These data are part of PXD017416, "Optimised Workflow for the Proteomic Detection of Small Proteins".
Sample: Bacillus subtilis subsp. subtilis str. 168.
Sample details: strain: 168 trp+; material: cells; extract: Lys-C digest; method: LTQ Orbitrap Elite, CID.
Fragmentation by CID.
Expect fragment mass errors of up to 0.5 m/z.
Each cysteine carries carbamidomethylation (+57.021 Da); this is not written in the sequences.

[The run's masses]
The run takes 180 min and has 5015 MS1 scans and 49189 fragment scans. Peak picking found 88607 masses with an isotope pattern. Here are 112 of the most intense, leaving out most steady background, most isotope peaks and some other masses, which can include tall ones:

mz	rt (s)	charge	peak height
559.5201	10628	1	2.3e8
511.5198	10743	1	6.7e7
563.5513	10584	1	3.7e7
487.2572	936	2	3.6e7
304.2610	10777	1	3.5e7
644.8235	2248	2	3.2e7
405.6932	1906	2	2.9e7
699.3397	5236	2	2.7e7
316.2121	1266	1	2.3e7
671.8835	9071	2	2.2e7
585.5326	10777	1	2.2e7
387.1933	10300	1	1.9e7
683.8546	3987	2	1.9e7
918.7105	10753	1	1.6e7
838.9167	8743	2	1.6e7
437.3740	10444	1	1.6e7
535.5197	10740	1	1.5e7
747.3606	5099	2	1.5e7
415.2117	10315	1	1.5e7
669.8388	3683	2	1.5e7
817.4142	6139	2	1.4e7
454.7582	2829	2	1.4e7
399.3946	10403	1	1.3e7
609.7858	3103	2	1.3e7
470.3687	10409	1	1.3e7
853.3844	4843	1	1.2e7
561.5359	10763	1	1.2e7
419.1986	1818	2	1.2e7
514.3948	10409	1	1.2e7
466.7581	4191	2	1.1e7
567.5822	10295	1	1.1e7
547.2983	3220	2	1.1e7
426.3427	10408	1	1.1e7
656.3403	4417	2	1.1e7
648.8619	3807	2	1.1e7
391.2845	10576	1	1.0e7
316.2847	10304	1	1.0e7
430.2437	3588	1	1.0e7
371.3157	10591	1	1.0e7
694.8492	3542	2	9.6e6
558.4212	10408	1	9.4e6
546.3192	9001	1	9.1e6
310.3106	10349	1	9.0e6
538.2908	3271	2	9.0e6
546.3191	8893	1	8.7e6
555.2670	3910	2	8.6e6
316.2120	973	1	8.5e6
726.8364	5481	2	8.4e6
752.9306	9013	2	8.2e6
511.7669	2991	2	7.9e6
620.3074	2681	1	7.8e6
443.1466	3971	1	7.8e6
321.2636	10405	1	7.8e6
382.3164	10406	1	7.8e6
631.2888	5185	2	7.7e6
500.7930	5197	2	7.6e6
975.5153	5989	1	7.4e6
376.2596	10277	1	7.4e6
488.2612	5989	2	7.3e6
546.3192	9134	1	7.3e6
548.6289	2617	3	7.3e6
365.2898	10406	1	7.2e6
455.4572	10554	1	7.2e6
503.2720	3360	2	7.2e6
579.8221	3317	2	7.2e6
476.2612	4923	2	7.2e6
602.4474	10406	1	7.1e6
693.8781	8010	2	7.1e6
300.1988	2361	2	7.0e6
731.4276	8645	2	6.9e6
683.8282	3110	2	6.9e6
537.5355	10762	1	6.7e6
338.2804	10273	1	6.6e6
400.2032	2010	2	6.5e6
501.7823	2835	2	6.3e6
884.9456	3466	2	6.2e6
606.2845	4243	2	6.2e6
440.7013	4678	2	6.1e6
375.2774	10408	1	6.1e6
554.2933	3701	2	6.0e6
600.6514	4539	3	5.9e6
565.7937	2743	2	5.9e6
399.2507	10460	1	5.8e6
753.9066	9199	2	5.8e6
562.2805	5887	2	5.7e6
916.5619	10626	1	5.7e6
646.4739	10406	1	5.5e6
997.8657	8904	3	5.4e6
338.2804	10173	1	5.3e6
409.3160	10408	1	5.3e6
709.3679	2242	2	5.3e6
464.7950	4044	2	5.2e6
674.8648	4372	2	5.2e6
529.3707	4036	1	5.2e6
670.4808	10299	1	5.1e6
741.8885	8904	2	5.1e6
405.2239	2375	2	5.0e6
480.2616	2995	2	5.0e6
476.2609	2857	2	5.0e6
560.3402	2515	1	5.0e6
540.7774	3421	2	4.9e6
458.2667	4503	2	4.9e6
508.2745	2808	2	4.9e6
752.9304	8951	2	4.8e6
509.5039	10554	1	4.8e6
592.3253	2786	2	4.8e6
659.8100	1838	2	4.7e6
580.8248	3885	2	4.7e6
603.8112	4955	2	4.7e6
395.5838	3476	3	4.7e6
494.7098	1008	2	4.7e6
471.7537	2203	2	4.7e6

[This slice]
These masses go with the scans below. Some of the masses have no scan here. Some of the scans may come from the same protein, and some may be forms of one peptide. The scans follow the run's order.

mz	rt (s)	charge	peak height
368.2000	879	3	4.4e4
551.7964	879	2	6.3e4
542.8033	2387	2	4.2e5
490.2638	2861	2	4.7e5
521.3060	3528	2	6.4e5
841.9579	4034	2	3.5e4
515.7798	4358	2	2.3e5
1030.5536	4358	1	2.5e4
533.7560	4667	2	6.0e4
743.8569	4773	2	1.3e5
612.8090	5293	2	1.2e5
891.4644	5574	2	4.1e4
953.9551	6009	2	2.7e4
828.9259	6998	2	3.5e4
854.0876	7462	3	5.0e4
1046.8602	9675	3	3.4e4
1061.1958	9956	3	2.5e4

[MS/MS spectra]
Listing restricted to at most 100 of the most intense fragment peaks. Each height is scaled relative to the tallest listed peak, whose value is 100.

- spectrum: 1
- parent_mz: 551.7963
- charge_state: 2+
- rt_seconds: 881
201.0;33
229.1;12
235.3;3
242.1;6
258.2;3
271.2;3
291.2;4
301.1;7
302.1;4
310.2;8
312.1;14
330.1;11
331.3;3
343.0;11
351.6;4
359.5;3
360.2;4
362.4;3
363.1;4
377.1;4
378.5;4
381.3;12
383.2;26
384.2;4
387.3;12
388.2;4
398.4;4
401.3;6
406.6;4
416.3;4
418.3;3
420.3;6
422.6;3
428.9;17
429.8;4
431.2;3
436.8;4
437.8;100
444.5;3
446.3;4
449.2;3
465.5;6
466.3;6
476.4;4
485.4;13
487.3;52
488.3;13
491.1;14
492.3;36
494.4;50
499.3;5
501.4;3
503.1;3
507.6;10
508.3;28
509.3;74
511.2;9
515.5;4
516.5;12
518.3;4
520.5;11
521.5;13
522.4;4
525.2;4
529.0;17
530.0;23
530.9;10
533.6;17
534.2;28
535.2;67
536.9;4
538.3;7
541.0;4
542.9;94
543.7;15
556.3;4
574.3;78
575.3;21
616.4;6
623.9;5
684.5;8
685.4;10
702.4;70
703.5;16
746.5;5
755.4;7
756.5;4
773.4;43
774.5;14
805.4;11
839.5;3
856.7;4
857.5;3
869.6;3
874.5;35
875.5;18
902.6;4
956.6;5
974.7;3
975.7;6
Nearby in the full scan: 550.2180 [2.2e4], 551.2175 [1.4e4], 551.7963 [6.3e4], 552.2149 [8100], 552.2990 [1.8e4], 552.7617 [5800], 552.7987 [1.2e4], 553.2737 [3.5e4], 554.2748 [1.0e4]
Assigned peaks:
487.3: y4
574.3: y5
702.4: y6
773.4: y7
387.3: y7 2+
874.5: y8
437.8: y8 2+
494.4: y9 2+
229.1: b2
330.1: b3
401.3: b4
616.4: b6
869.6: b8
956.6: b9
556.3: y5-H2O
685.4: y6-NH3
755.4: y7-H2O
312.1: b3-H2O
383.2: b4-H2O
511.2: b5-H2O
201.0: a2
542.9: prec-H2O 2+
384.2: b4-H2O isotope
488.3: y4 isotope
575.3: y5 isotope
703.5: y6 isotope
774.5: y7 isotope
875.5: y8 isotope
Candidates, best first:
- DITAQSPRSK (confidence 99%)
From: Divalent metal cation transporter MntH (mntH, P96593)

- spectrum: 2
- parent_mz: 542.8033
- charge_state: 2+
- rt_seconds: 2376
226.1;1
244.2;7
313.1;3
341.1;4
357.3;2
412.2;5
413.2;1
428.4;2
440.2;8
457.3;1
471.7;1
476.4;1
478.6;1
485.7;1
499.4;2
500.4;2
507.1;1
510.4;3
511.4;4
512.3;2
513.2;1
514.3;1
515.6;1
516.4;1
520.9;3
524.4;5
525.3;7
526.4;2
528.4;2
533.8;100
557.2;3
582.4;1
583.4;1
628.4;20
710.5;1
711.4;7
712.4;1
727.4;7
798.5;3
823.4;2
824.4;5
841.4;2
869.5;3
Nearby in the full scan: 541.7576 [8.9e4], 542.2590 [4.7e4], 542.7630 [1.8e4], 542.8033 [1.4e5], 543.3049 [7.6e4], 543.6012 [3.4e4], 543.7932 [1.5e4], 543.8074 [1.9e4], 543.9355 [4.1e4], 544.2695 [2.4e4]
Assigned peaks:
244.2: y2
628.4: y6
727.4: y7
798.5: y8
869.5: y9
528.4: b6
841.4: b9
341.1: b4-NH3
440.2: b5-NH3
510.4: b6-H2O
511.4: b6-NH3
711.4: b8-NH3
823.4: b9-H2O
824.4: b9-NH3
533.8: prec-H2O 2+
712.4: b8-NH3 isotope
Candidates, best first:
- QSAAVAEAIPK (confidence 99%)
From: Manganese-binding lipoprotein MntA (mntA, O34385)

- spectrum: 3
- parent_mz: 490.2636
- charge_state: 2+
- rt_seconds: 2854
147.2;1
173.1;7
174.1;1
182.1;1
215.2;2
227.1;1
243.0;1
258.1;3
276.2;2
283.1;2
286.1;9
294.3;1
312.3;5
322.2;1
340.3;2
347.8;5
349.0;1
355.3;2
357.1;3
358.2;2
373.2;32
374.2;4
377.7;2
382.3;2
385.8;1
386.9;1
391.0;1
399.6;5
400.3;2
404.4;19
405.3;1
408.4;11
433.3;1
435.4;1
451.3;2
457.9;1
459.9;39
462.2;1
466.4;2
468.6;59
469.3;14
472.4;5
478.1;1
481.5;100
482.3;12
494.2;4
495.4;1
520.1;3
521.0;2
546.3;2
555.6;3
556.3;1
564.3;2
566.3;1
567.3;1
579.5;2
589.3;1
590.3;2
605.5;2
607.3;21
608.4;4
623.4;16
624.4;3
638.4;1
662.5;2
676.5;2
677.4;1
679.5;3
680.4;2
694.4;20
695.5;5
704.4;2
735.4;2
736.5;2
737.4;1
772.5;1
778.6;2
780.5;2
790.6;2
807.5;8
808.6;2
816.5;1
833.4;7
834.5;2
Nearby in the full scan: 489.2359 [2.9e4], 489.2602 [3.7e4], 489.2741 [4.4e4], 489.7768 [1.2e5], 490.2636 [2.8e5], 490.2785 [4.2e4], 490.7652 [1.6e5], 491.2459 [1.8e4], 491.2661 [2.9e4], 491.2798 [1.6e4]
Assigned peaks:
373.2: y3
623.4: y5
312.3: y5 2+
694.4: y6
347.8: y6 2+
807.5: y7
404.4: y7 2+
173.1: b1
286.1: b2
357.1: b3
494.2: b4
607.3: b5
833.4: b7
469.3: y4-NH3
590.3: b5-NH3
408.4: b7-H2O 2+
481.5: prec-H2O 2+
374.2: y3 isotope
495.4: b4 isotope
608.4: b5 isotope
624.4: y5 isotope
695.5: y6 isotope
808.6: y7 isotope
834.5: b7 isotope
Candidates, best first:
- (+43.01)-EIAHIPEK (confidence 90%)
From: Manganese-binding lipoprotein MntA (mntA, O34385)

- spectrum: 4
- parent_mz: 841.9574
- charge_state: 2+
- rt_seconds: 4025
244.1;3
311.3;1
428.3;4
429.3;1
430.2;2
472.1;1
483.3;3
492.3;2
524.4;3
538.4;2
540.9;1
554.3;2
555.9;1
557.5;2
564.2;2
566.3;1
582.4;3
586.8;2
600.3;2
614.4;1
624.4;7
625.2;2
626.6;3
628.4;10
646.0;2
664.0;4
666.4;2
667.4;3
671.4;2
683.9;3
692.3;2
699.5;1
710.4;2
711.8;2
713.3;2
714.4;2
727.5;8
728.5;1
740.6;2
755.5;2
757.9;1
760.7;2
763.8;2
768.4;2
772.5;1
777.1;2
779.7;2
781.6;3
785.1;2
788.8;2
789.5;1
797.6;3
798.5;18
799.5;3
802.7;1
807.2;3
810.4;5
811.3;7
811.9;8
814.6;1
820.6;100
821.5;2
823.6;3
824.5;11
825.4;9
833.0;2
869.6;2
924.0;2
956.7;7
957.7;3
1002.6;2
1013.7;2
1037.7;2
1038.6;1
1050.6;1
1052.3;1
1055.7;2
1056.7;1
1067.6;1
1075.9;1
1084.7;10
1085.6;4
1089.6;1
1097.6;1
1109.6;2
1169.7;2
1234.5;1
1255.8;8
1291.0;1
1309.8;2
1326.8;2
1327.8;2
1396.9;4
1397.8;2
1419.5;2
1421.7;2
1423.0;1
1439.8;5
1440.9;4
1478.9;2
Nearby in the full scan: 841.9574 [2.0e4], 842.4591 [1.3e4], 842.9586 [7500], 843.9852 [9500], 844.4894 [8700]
Assigned peaks:
244.1: y2
428.3: y4
628.4: y6
798.5: y8
869.6: y9
1084.7: y11
1255.8: b12
1326.8: b13
1439.8: b14
781.6: y8-NH3
582.4: b5-NH3
797.6: b7-NH3
1309.8: b13-NH3
1421.7: b14-H2O
727.5: b6 or y7
833.0: prec-H2O 2+
429.3: y4 isotope
799.5: y8 isotope
1085.6: y11 isotope
1327.8: b13 isotope
1440.9: b14 isotope
Candidates, best first:
- (+43.01)-IGEQKQSAAVAEAIPK (confidence 50%)
- IGEQK(+43.01)QSAAVAEAIPK (confidence 40%)
From: Manganese-binding lipoprotein MntA (mntA, O34385)

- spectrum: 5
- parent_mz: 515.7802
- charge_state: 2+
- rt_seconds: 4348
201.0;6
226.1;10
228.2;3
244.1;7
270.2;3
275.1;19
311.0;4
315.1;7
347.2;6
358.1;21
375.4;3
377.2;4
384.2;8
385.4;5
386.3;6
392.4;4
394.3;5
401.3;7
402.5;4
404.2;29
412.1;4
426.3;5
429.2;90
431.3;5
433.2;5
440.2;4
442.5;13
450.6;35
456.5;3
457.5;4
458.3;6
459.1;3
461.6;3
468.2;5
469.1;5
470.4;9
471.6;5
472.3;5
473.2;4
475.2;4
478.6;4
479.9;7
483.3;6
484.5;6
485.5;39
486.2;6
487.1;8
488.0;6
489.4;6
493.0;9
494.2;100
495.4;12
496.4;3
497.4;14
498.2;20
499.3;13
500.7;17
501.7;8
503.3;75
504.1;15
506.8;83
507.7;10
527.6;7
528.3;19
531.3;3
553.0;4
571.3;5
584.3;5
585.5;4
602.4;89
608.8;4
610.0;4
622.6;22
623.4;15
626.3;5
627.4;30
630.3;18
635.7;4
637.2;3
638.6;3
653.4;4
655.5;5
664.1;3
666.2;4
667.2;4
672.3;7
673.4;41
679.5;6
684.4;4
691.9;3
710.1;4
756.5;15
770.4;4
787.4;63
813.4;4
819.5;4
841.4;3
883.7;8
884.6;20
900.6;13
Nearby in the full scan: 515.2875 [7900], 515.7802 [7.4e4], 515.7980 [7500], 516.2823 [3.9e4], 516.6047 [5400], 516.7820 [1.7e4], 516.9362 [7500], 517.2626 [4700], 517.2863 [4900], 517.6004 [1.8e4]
Assigned peaks:
275.1: y3
404.2: y4
503.3: y5
602.4: y6
673.4: y7
787.4: y8
900.6: y9
450.6: y9 2+
244.1: b2
358.1: b3
429.2: b4
528.3: b5
627.4: b6
756.5: b7
813.4: b8
884.6: b9
584.3: y6-H2O
770.4: y8-NH3
226.1: b2-H2O
412.1: b4-NH3
401.3: a4
506.8: prec-H2O 2+
504.1: y5 isotope
Candidates, best first:
- (+43.01)-SINAVVEGAK (confidence 85%)
From: Manganese-binding lipoprotein MntA (mntA, O34385)

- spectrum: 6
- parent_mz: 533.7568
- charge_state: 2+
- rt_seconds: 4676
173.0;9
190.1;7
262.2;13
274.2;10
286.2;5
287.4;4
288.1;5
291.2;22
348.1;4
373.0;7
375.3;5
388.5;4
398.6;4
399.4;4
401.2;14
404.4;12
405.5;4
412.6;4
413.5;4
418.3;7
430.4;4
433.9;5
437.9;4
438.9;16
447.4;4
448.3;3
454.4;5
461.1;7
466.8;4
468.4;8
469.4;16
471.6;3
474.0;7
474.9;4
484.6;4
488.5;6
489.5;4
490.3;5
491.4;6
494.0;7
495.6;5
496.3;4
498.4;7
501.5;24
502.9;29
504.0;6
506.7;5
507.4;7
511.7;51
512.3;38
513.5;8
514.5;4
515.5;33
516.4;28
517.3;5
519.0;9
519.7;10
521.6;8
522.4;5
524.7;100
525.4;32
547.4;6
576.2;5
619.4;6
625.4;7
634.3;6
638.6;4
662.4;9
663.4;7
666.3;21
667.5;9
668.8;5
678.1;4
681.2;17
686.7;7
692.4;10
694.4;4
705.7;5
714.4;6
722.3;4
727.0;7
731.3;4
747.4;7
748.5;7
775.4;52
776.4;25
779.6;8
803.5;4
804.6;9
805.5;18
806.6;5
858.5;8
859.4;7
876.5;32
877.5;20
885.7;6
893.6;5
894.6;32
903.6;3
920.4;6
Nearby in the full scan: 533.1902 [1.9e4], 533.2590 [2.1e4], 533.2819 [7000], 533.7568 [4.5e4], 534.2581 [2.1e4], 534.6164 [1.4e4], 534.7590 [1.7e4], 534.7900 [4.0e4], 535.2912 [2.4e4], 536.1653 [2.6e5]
Assigned peaks:
262.2: y2
375.3: y3
666.3: y5
779.6: y6
894.6: y7
173.0: b1
288.1: b2
401.2: b3
692.4: b5
805.5: b6
524.7: prec-H2O 2+
667.5: y5 isotope
806.6: b6 isotope
Candidates, best first:
- (+43.01)-EDLQYLDK (confidence 85%)
From: Manganese-binding lipoprotein MntA (mntA, O34385)

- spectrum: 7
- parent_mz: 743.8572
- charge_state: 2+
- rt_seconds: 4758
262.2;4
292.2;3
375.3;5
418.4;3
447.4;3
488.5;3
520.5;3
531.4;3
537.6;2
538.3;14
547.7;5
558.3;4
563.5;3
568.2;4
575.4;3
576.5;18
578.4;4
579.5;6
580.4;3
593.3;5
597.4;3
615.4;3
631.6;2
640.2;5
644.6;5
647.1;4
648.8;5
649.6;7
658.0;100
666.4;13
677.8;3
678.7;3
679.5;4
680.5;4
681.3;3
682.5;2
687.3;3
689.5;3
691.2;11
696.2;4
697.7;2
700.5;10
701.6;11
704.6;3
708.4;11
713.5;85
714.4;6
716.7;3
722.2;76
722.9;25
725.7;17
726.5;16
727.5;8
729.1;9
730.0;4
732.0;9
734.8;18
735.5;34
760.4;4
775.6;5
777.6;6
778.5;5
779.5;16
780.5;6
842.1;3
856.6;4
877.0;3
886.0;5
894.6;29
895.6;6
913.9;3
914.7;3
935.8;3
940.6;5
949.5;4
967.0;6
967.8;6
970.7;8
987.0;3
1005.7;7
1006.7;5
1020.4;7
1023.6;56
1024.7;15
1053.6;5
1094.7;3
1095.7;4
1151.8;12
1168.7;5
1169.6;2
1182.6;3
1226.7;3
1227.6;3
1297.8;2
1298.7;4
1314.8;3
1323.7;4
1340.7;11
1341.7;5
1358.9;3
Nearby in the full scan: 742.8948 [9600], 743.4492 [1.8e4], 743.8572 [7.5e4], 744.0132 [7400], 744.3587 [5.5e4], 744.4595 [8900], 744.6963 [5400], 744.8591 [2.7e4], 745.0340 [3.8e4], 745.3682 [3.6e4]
Against scan 6, the neutral mass is about 420.20 Da heavier. The peaks in common include that scan's y2, y3, y5, y6 and y7. Moved by the same mass: that scan's b1 to 593.3 (b4 here), b2 to 708.4 (b5 here).
Assigned peaks:
262.2: y2
375.3: y3
538.3: y4
666.4: y5
779.5: y6
894.6: y7
1023.6: y8
1151.8: y9
576.5: y9 2+
1314.8: y10
658.0: y10 2+
593.3: b4
708.4: b5
949.5: b7
1340.7: b10
1005.7: y8-H2O
447.4: b3-NH3
575.4: b4-H2O
1323.7: b10-NH3
734.8: prec-H2O 2+
780.5: y6 isotope
895.6: y7 isotope
1006.7: y8-H2O isotope
1024.7: y8 isotope
1341.7: b10 isotope
Candidates, best first:
- (+43.01)-EYKEDLQYLDK (confidence 90%)
From: Manganese-binding lipoprotein MntA (mntA, O34385)

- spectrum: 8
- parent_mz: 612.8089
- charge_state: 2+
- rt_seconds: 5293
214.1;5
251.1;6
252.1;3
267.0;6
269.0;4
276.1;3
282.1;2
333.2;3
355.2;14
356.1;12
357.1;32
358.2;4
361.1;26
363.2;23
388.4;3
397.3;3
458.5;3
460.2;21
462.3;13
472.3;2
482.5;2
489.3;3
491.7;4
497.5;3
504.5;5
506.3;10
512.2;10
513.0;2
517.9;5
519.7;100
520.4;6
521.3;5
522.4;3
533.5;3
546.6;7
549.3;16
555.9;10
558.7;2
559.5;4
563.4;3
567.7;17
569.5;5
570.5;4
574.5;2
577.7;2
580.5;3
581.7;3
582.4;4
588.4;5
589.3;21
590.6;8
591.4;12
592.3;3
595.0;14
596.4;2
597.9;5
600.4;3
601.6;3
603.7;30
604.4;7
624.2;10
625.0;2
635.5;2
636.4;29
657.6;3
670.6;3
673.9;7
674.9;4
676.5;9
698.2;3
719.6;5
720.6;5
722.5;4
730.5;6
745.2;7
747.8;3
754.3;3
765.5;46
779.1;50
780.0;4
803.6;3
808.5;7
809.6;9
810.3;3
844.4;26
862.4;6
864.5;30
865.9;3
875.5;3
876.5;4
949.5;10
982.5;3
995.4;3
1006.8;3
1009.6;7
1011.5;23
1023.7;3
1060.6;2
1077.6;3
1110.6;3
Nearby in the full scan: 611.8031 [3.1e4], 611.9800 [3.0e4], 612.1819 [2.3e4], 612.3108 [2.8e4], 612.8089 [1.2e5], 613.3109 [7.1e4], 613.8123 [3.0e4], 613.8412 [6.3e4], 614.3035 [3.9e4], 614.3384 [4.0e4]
Assigned peaks:
276.1: y2
363.2: y3
462.3: y4
549.3: y5
636.4: y6
765.5: y7
864.5: y8
1011.5: y9
506.3: y9 2+
1110.6: y10
555.9: y10 2+
214.1: b2
361.1: b3
460.2: b4
589.3: b5
676.5: b6
862.4: b8
949.5: b9
844.4: b8-H2O
333.2: a3
603.7: prec-H2O 2+
Candidates, best first:
- (+43.01)-AVFVESSVSEK (confidence 90%)
From: Manganese-binding lipoprotein MntA (mntA, O34385)

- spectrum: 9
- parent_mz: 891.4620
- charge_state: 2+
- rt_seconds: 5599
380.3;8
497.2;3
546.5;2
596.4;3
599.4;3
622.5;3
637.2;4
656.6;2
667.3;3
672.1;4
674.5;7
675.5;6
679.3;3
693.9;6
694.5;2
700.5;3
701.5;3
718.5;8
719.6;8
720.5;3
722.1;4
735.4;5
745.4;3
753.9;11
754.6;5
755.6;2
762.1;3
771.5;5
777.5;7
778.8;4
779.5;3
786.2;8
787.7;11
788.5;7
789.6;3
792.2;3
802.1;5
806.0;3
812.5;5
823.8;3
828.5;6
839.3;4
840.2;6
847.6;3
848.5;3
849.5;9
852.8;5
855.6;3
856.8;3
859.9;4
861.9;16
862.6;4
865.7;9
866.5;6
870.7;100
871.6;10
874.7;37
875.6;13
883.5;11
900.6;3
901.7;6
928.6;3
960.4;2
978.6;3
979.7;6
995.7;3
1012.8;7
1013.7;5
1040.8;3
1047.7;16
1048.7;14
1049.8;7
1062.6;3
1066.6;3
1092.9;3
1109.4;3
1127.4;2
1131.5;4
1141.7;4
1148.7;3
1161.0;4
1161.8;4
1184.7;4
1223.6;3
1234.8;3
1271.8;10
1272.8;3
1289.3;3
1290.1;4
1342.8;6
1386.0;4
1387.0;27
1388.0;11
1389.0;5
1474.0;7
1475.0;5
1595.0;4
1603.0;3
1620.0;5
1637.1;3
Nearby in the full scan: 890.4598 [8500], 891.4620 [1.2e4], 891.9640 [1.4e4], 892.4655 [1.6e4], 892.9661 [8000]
Assigned peaks:
546.5: y5
674.5: y6
787.7: y7
900.6: y8
1047.7: y9
1386.0: y12
622.5: b5
735.4: b6
995.7: b8
1271.8: y11-NH3
718.5: b6-NH3
978.6: b8-NH3
1272.8: y11-NH3 isotope
Candidates, best first:
- (+43.01)-HESPQIFIIQNGEVK (confidence 40%)
From: Monothiol bacilliredoxin BrxC (brxC, P39914), if the peptide is right

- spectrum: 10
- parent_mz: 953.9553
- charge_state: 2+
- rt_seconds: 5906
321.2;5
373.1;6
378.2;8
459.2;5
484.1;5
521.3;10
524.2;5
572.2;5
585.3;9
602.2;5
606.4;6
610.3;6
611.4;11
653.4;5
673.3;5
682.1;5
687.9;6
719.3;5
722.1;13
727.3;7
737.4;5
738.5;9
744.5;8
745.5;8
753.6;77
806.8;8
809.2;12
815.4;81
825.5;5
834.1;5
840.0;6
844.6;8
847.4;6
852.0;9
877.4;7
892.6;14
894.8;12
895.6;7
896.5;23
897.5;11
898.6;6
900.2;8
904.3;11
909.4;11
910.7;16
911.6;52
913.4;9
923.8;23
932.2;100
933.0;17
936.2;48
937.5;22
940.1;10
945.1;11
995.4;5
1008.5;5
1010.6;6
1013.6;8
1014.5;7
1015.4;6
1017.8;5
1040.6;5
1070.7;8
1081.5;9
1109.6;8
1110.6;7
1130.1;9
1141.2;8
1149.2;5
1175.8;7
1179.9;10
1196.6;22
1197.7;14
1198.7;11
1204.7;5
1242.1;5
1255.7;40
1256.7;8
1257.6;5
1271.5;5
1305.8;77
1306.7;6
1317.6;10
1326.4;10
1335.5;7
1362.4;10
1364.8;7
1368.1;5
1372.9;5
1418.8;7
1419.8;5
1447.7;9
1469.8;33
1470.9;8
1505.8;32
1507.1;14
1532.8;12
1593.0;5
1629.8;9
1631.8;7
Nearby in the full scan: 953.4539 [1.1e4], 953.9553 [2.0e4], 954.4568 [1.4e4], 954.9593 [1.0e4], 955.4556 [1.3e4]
Assigned peaks:
737.4: y7
1013.6: y9
1255.7: y12
1469.8: y14
904.3: y17 2+
1372.9: b13
1631.8: b16
995.4: y9-H2O
321.2: b3-H2O
521.3: b5-H2O
877.4: b9-NH3
738.5: a8
945.1: prec-H2O 2+
1256.7: y12 isotope
1470.9: y14 isotope
Candidates, best first:
- (+43.01)-GHTVTIGGQLYSDAMGEK (confidence 35%)
- YNPNLPLSVCMENVEK (confidence 20%)
From: Manganese-binding lipoprotein MntA (mntA, O34385), if the peptide is right

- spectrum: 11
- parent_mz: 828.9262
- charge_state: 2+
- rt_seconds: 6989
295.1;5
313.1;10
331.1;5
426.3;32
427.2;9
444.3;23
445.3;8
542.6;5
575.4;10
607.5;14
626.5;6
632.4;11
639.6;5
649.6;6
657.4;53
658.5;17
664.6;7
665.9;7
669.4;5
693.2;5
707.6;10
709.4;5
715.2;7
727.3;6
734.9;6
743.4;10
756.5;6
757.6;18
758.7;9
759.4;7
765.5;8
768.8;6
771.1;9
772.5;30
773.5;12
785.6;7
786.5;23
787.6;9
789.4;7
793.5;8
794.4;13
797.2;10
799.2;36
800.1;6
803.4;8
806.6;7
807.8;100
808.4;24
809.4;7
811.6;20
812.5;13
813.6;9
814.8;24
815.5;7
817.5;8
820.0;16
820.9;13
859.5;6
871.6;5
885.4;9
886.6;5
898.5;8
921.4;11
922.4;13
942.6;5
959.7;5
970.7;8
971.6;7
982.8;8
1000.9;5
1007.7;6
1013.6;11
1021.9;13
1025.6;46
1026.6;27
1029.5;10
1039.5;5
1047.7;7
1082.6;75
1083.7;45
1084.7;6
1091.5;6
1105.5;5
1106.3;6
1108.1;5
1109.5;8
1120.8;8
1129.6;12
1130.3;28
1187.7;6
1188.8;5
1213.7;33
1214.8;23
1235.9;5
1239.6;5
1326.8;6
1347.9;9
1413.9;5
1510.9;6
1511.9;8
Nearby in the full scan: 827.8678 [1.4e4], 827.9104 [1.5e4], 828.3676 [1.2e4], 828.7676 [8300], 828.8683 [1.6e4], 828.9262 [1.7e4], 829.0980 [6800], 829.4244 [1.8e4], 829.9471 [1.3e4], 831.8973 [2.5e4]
Assigned peaks:
657.4: y5
772.5: y6
871.6: y7
1025.6: y9
1082.6: y10
1213.7: y11
607.5: y11 2+
1326.8: y12
707.6: y13 2+
331.1: b3
444.3: b4
575.4: b5
632.4: b6
786.5: b8
885.4: b9
1347.9: b13
1510.9: b14
313.1: b3-H2O
426.3: b4-H2O
820.0: prec-H2O 2+
427.2: b4-H2O isotope
445.3: b4 isotope
658.5: y5 isotope
773.5: y6 isotope
787.6: b8 isotope
1026.6: y9 isotope
1083.7: y10 isotope
1214.8: y11 isotope
Candidates, best first:
- (+43.01)-VTSLMGPGVDPHLYK (confidence 85%)
From: Manganese-binding lipoprotein MntA (mntA, O34385)

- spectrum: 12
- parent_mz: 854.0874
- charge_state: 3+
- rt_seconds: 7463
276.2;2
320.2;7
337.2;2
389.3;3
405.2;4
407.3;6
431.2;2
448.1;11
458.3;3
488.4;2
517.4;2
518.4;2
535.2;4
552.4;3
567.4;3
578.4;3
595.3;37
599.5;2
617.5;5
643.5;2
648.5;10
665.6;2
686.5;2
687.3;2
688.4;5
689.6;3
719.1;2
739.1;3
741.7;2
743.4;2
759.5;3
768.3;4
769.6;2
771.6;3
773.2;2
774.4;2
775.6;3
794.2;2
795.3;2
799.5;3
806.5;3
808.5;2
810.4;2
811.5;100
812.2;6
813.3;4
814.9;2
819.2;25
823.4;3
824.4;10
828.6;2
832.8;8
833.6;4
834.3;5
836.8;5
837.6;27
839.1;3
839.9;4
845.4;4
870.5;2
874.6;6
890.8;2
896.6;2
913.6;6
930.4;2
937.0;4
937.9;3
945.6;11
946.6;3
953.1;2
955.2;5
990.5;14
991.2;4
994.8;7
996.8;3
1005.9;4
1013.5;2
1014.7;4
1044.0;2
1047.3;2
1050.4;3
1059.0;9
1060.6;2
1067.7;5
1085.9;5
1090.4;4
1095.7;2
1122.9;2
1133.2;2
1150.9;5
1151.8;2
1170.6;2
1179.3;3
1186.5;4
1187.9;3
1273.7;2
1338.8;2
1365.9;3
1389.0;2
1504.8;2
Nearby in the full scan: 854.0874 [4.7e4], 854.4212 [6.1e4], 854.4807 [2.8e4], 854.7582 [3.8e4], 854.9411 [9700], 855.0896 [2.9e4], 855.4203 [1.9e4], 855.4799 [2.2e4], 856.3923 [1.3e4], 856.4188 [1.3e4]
Assigned peaks:
488.4: y5
617.5: y6
688.4: y7
759.5: y8
874.6: y9
945.6: y10
1273.7: y13
824.4: y17 2+
994.8: y20 2+
1059.0: y21 2+
686.5: b6
913.6: b8
1014.7: b9
1179.3: b23 2+
599.5: y6-H2O
896.6: b8-NH3
1067.7: b10-H2O
689.6: y7 isotope
946.6: y10 isotope
Candidates, best first:
- (+43.01)-SADQQLQVTATTSQIADAAENIGGK (confidence 35%)
From: Manganese-binding lipoprotein MntA (mntA, O34385), if the peptide is right

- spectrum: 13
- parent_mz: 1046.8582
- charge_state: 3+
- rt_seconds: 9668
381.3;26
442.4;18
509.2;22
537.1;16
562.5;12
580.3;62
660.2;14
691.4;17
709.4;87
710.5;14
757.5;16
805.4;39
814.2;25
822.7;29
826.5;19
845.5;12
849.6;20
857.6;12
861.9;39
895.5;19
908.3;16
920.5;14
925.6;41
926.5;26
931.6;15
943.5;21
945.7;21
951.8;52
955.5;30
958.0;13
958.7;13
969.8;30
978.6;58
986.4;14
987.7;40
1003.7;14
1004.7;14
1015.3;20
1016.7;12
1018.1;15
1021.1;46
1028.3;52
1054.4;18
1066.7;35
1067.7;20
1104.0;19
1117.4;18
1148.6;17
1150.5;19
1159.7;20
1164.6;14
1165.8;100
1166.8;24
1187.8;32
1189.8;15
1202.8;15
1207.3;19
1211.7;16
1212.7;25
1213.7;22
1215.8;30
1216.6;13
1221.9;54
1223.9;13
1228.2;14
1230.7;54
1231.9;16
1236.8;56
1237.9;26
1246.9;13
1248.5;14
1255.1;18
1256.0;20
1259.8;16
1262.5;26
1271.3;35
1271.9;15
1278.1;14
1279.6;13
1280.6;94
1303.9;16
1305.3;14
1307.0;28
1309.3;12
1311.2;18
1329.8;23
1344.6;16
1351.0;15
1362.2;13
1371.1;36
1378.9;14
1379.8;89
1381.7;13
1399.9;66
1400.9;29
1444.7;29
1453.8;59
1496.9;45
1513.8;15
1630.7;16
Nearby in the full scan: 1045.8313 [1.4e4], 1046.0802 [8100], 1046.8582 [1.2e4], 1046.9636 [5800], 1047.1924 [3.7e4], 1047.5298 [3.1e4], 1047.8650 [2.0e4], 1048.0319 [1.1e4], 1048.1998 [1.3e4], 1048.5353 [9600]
Assigned peaks:
381.3: y3
709.4: y6
822.7: y7
951.8: y8
1066.7: y9
1165.8: y10
1236.8: y11
1399.9: y12
1221.9: y20 2+
1271.3: y21 2+
442.4: b7 2+
1230.7: b10
814.2: b13 2+
987.7: b16 2+
1215.8: b20 2+
1280.6: b21 2+
1379.8: b23 2+
1496.9: b25 2+
562.5: y5-H2O
861.9: b14-H2O 2+
1028.3: b17-H2O 2+
1307.0: b22-H2O 2+
1212.7: b10-H2O or y20-H2O 2+
710.5: y6 isotope
1067.7: y9 isotope
1166.8: y10 isotope
1231.9: b10 isotope
1237.9: y11 isotope
1400.9: y12 isotope
Candidates, best first:
- TFDPHVWFSIPLWIYAVDEIEAQFSK (confidence 99%)
From: Manganese-binding lipoprotein MntA (mntA, O34385)

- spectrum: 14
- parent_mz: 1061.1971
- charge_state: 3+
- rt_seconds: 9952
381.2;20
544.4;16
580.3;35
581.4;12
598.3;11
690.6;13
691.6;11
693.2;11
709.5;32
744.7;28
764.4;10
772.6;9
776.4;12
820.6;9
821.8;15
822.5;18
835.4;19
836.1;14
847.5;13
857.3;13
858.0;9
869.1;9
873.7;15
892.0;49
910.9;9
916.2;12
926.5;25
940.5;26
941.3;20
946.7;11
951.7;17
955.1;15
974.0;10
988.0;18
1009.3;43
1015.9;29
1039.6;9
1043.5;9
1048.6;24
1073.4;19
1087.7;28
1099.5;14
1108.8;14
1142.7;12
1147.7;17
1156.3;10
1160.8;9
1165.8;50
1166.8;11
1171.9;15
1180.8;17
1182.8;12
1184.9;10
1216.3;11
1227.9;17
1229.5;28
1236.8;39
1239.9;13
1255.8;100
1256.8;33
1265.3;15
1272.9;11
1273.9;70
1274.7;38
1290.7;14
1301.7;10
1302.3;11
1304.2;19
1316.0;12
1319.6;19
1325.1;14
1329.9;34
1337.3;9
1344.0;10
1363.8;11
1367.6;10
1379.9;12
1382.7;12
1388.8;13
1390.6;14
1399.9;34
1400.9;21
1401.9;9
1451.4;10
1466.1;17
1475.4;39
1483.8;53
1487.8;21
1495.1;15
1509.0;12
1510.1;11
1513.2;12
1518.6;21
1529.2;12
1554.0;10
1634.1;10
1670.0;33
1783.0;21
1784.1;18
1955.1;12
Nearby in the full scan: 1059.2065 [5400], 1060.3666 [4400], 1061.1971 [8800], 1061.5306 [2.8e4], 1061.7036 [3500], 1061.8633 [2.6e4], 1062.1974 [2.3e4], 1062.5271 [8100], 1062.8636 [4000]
Assigned peaks: no assignments
Candidates, best first: unknown

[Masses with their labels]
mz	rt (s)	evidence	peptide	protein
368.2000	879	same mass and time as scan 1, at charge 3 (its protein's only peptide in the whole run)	DITAQSPRSK	mntH (rests on one peptide)
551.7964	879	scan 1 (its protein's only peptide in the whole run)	DITAQSPRSK	mntH (rests on one peptide)
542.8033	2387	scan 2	QSAAVAEAIPK	mntA
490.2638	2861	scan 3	(+43.01)-EIAHIPEK	mntA
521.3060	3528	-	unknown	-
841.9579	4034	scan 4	(+43.01)-IGEQKQSAAVAEAIPK (site uncertain)	mntA
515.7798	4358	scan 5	(+43.01)-SINAVVEGAK	mntA
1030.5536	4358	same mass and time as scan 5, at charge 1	(+43.01)-SINAVVEGAK	mntA
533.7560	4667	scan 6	(+43.01)-EDLQYLDK	mntA
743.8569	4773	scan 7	(+43.01)-EYKEDLQYLDK	mntA
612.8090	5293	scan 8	(+43.01)-AVFVESSVSEK	mntA
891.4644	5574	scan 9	(+43.01)-HESPQIFIIQNGEVK (only a guess)	brxC, if the peptide is right
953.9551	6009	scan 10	(+43.01)-GHTVTIGGQLYSDAMGEK (only a guess)	mntA, if the peptide is right
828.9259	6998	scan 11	(+43.01)-VTSLMGPGVDPHLYK	mntA
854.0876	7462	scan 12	(+43.01)-SADQQLQVTATTSQIADAAENIGGK (only a guess)	mntA, if the peptide is right
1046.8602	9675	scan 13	TFDPHVWFSIPLWIYAVDEIEAQFSK	mntA
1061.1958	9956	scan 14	unknown	-

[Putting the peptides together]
- Scans 2, 3, 4, 5, 6, 7, 8, 11 and 13: 9 peptides of Manganese-binding lipoprotein MntA (mntA, O34385). These scans cover residues 55-69, 102-117, 128-153, 168-178, 183-190 and 243-263 of its 306 residues. Scans 10 and 12 may belong here too.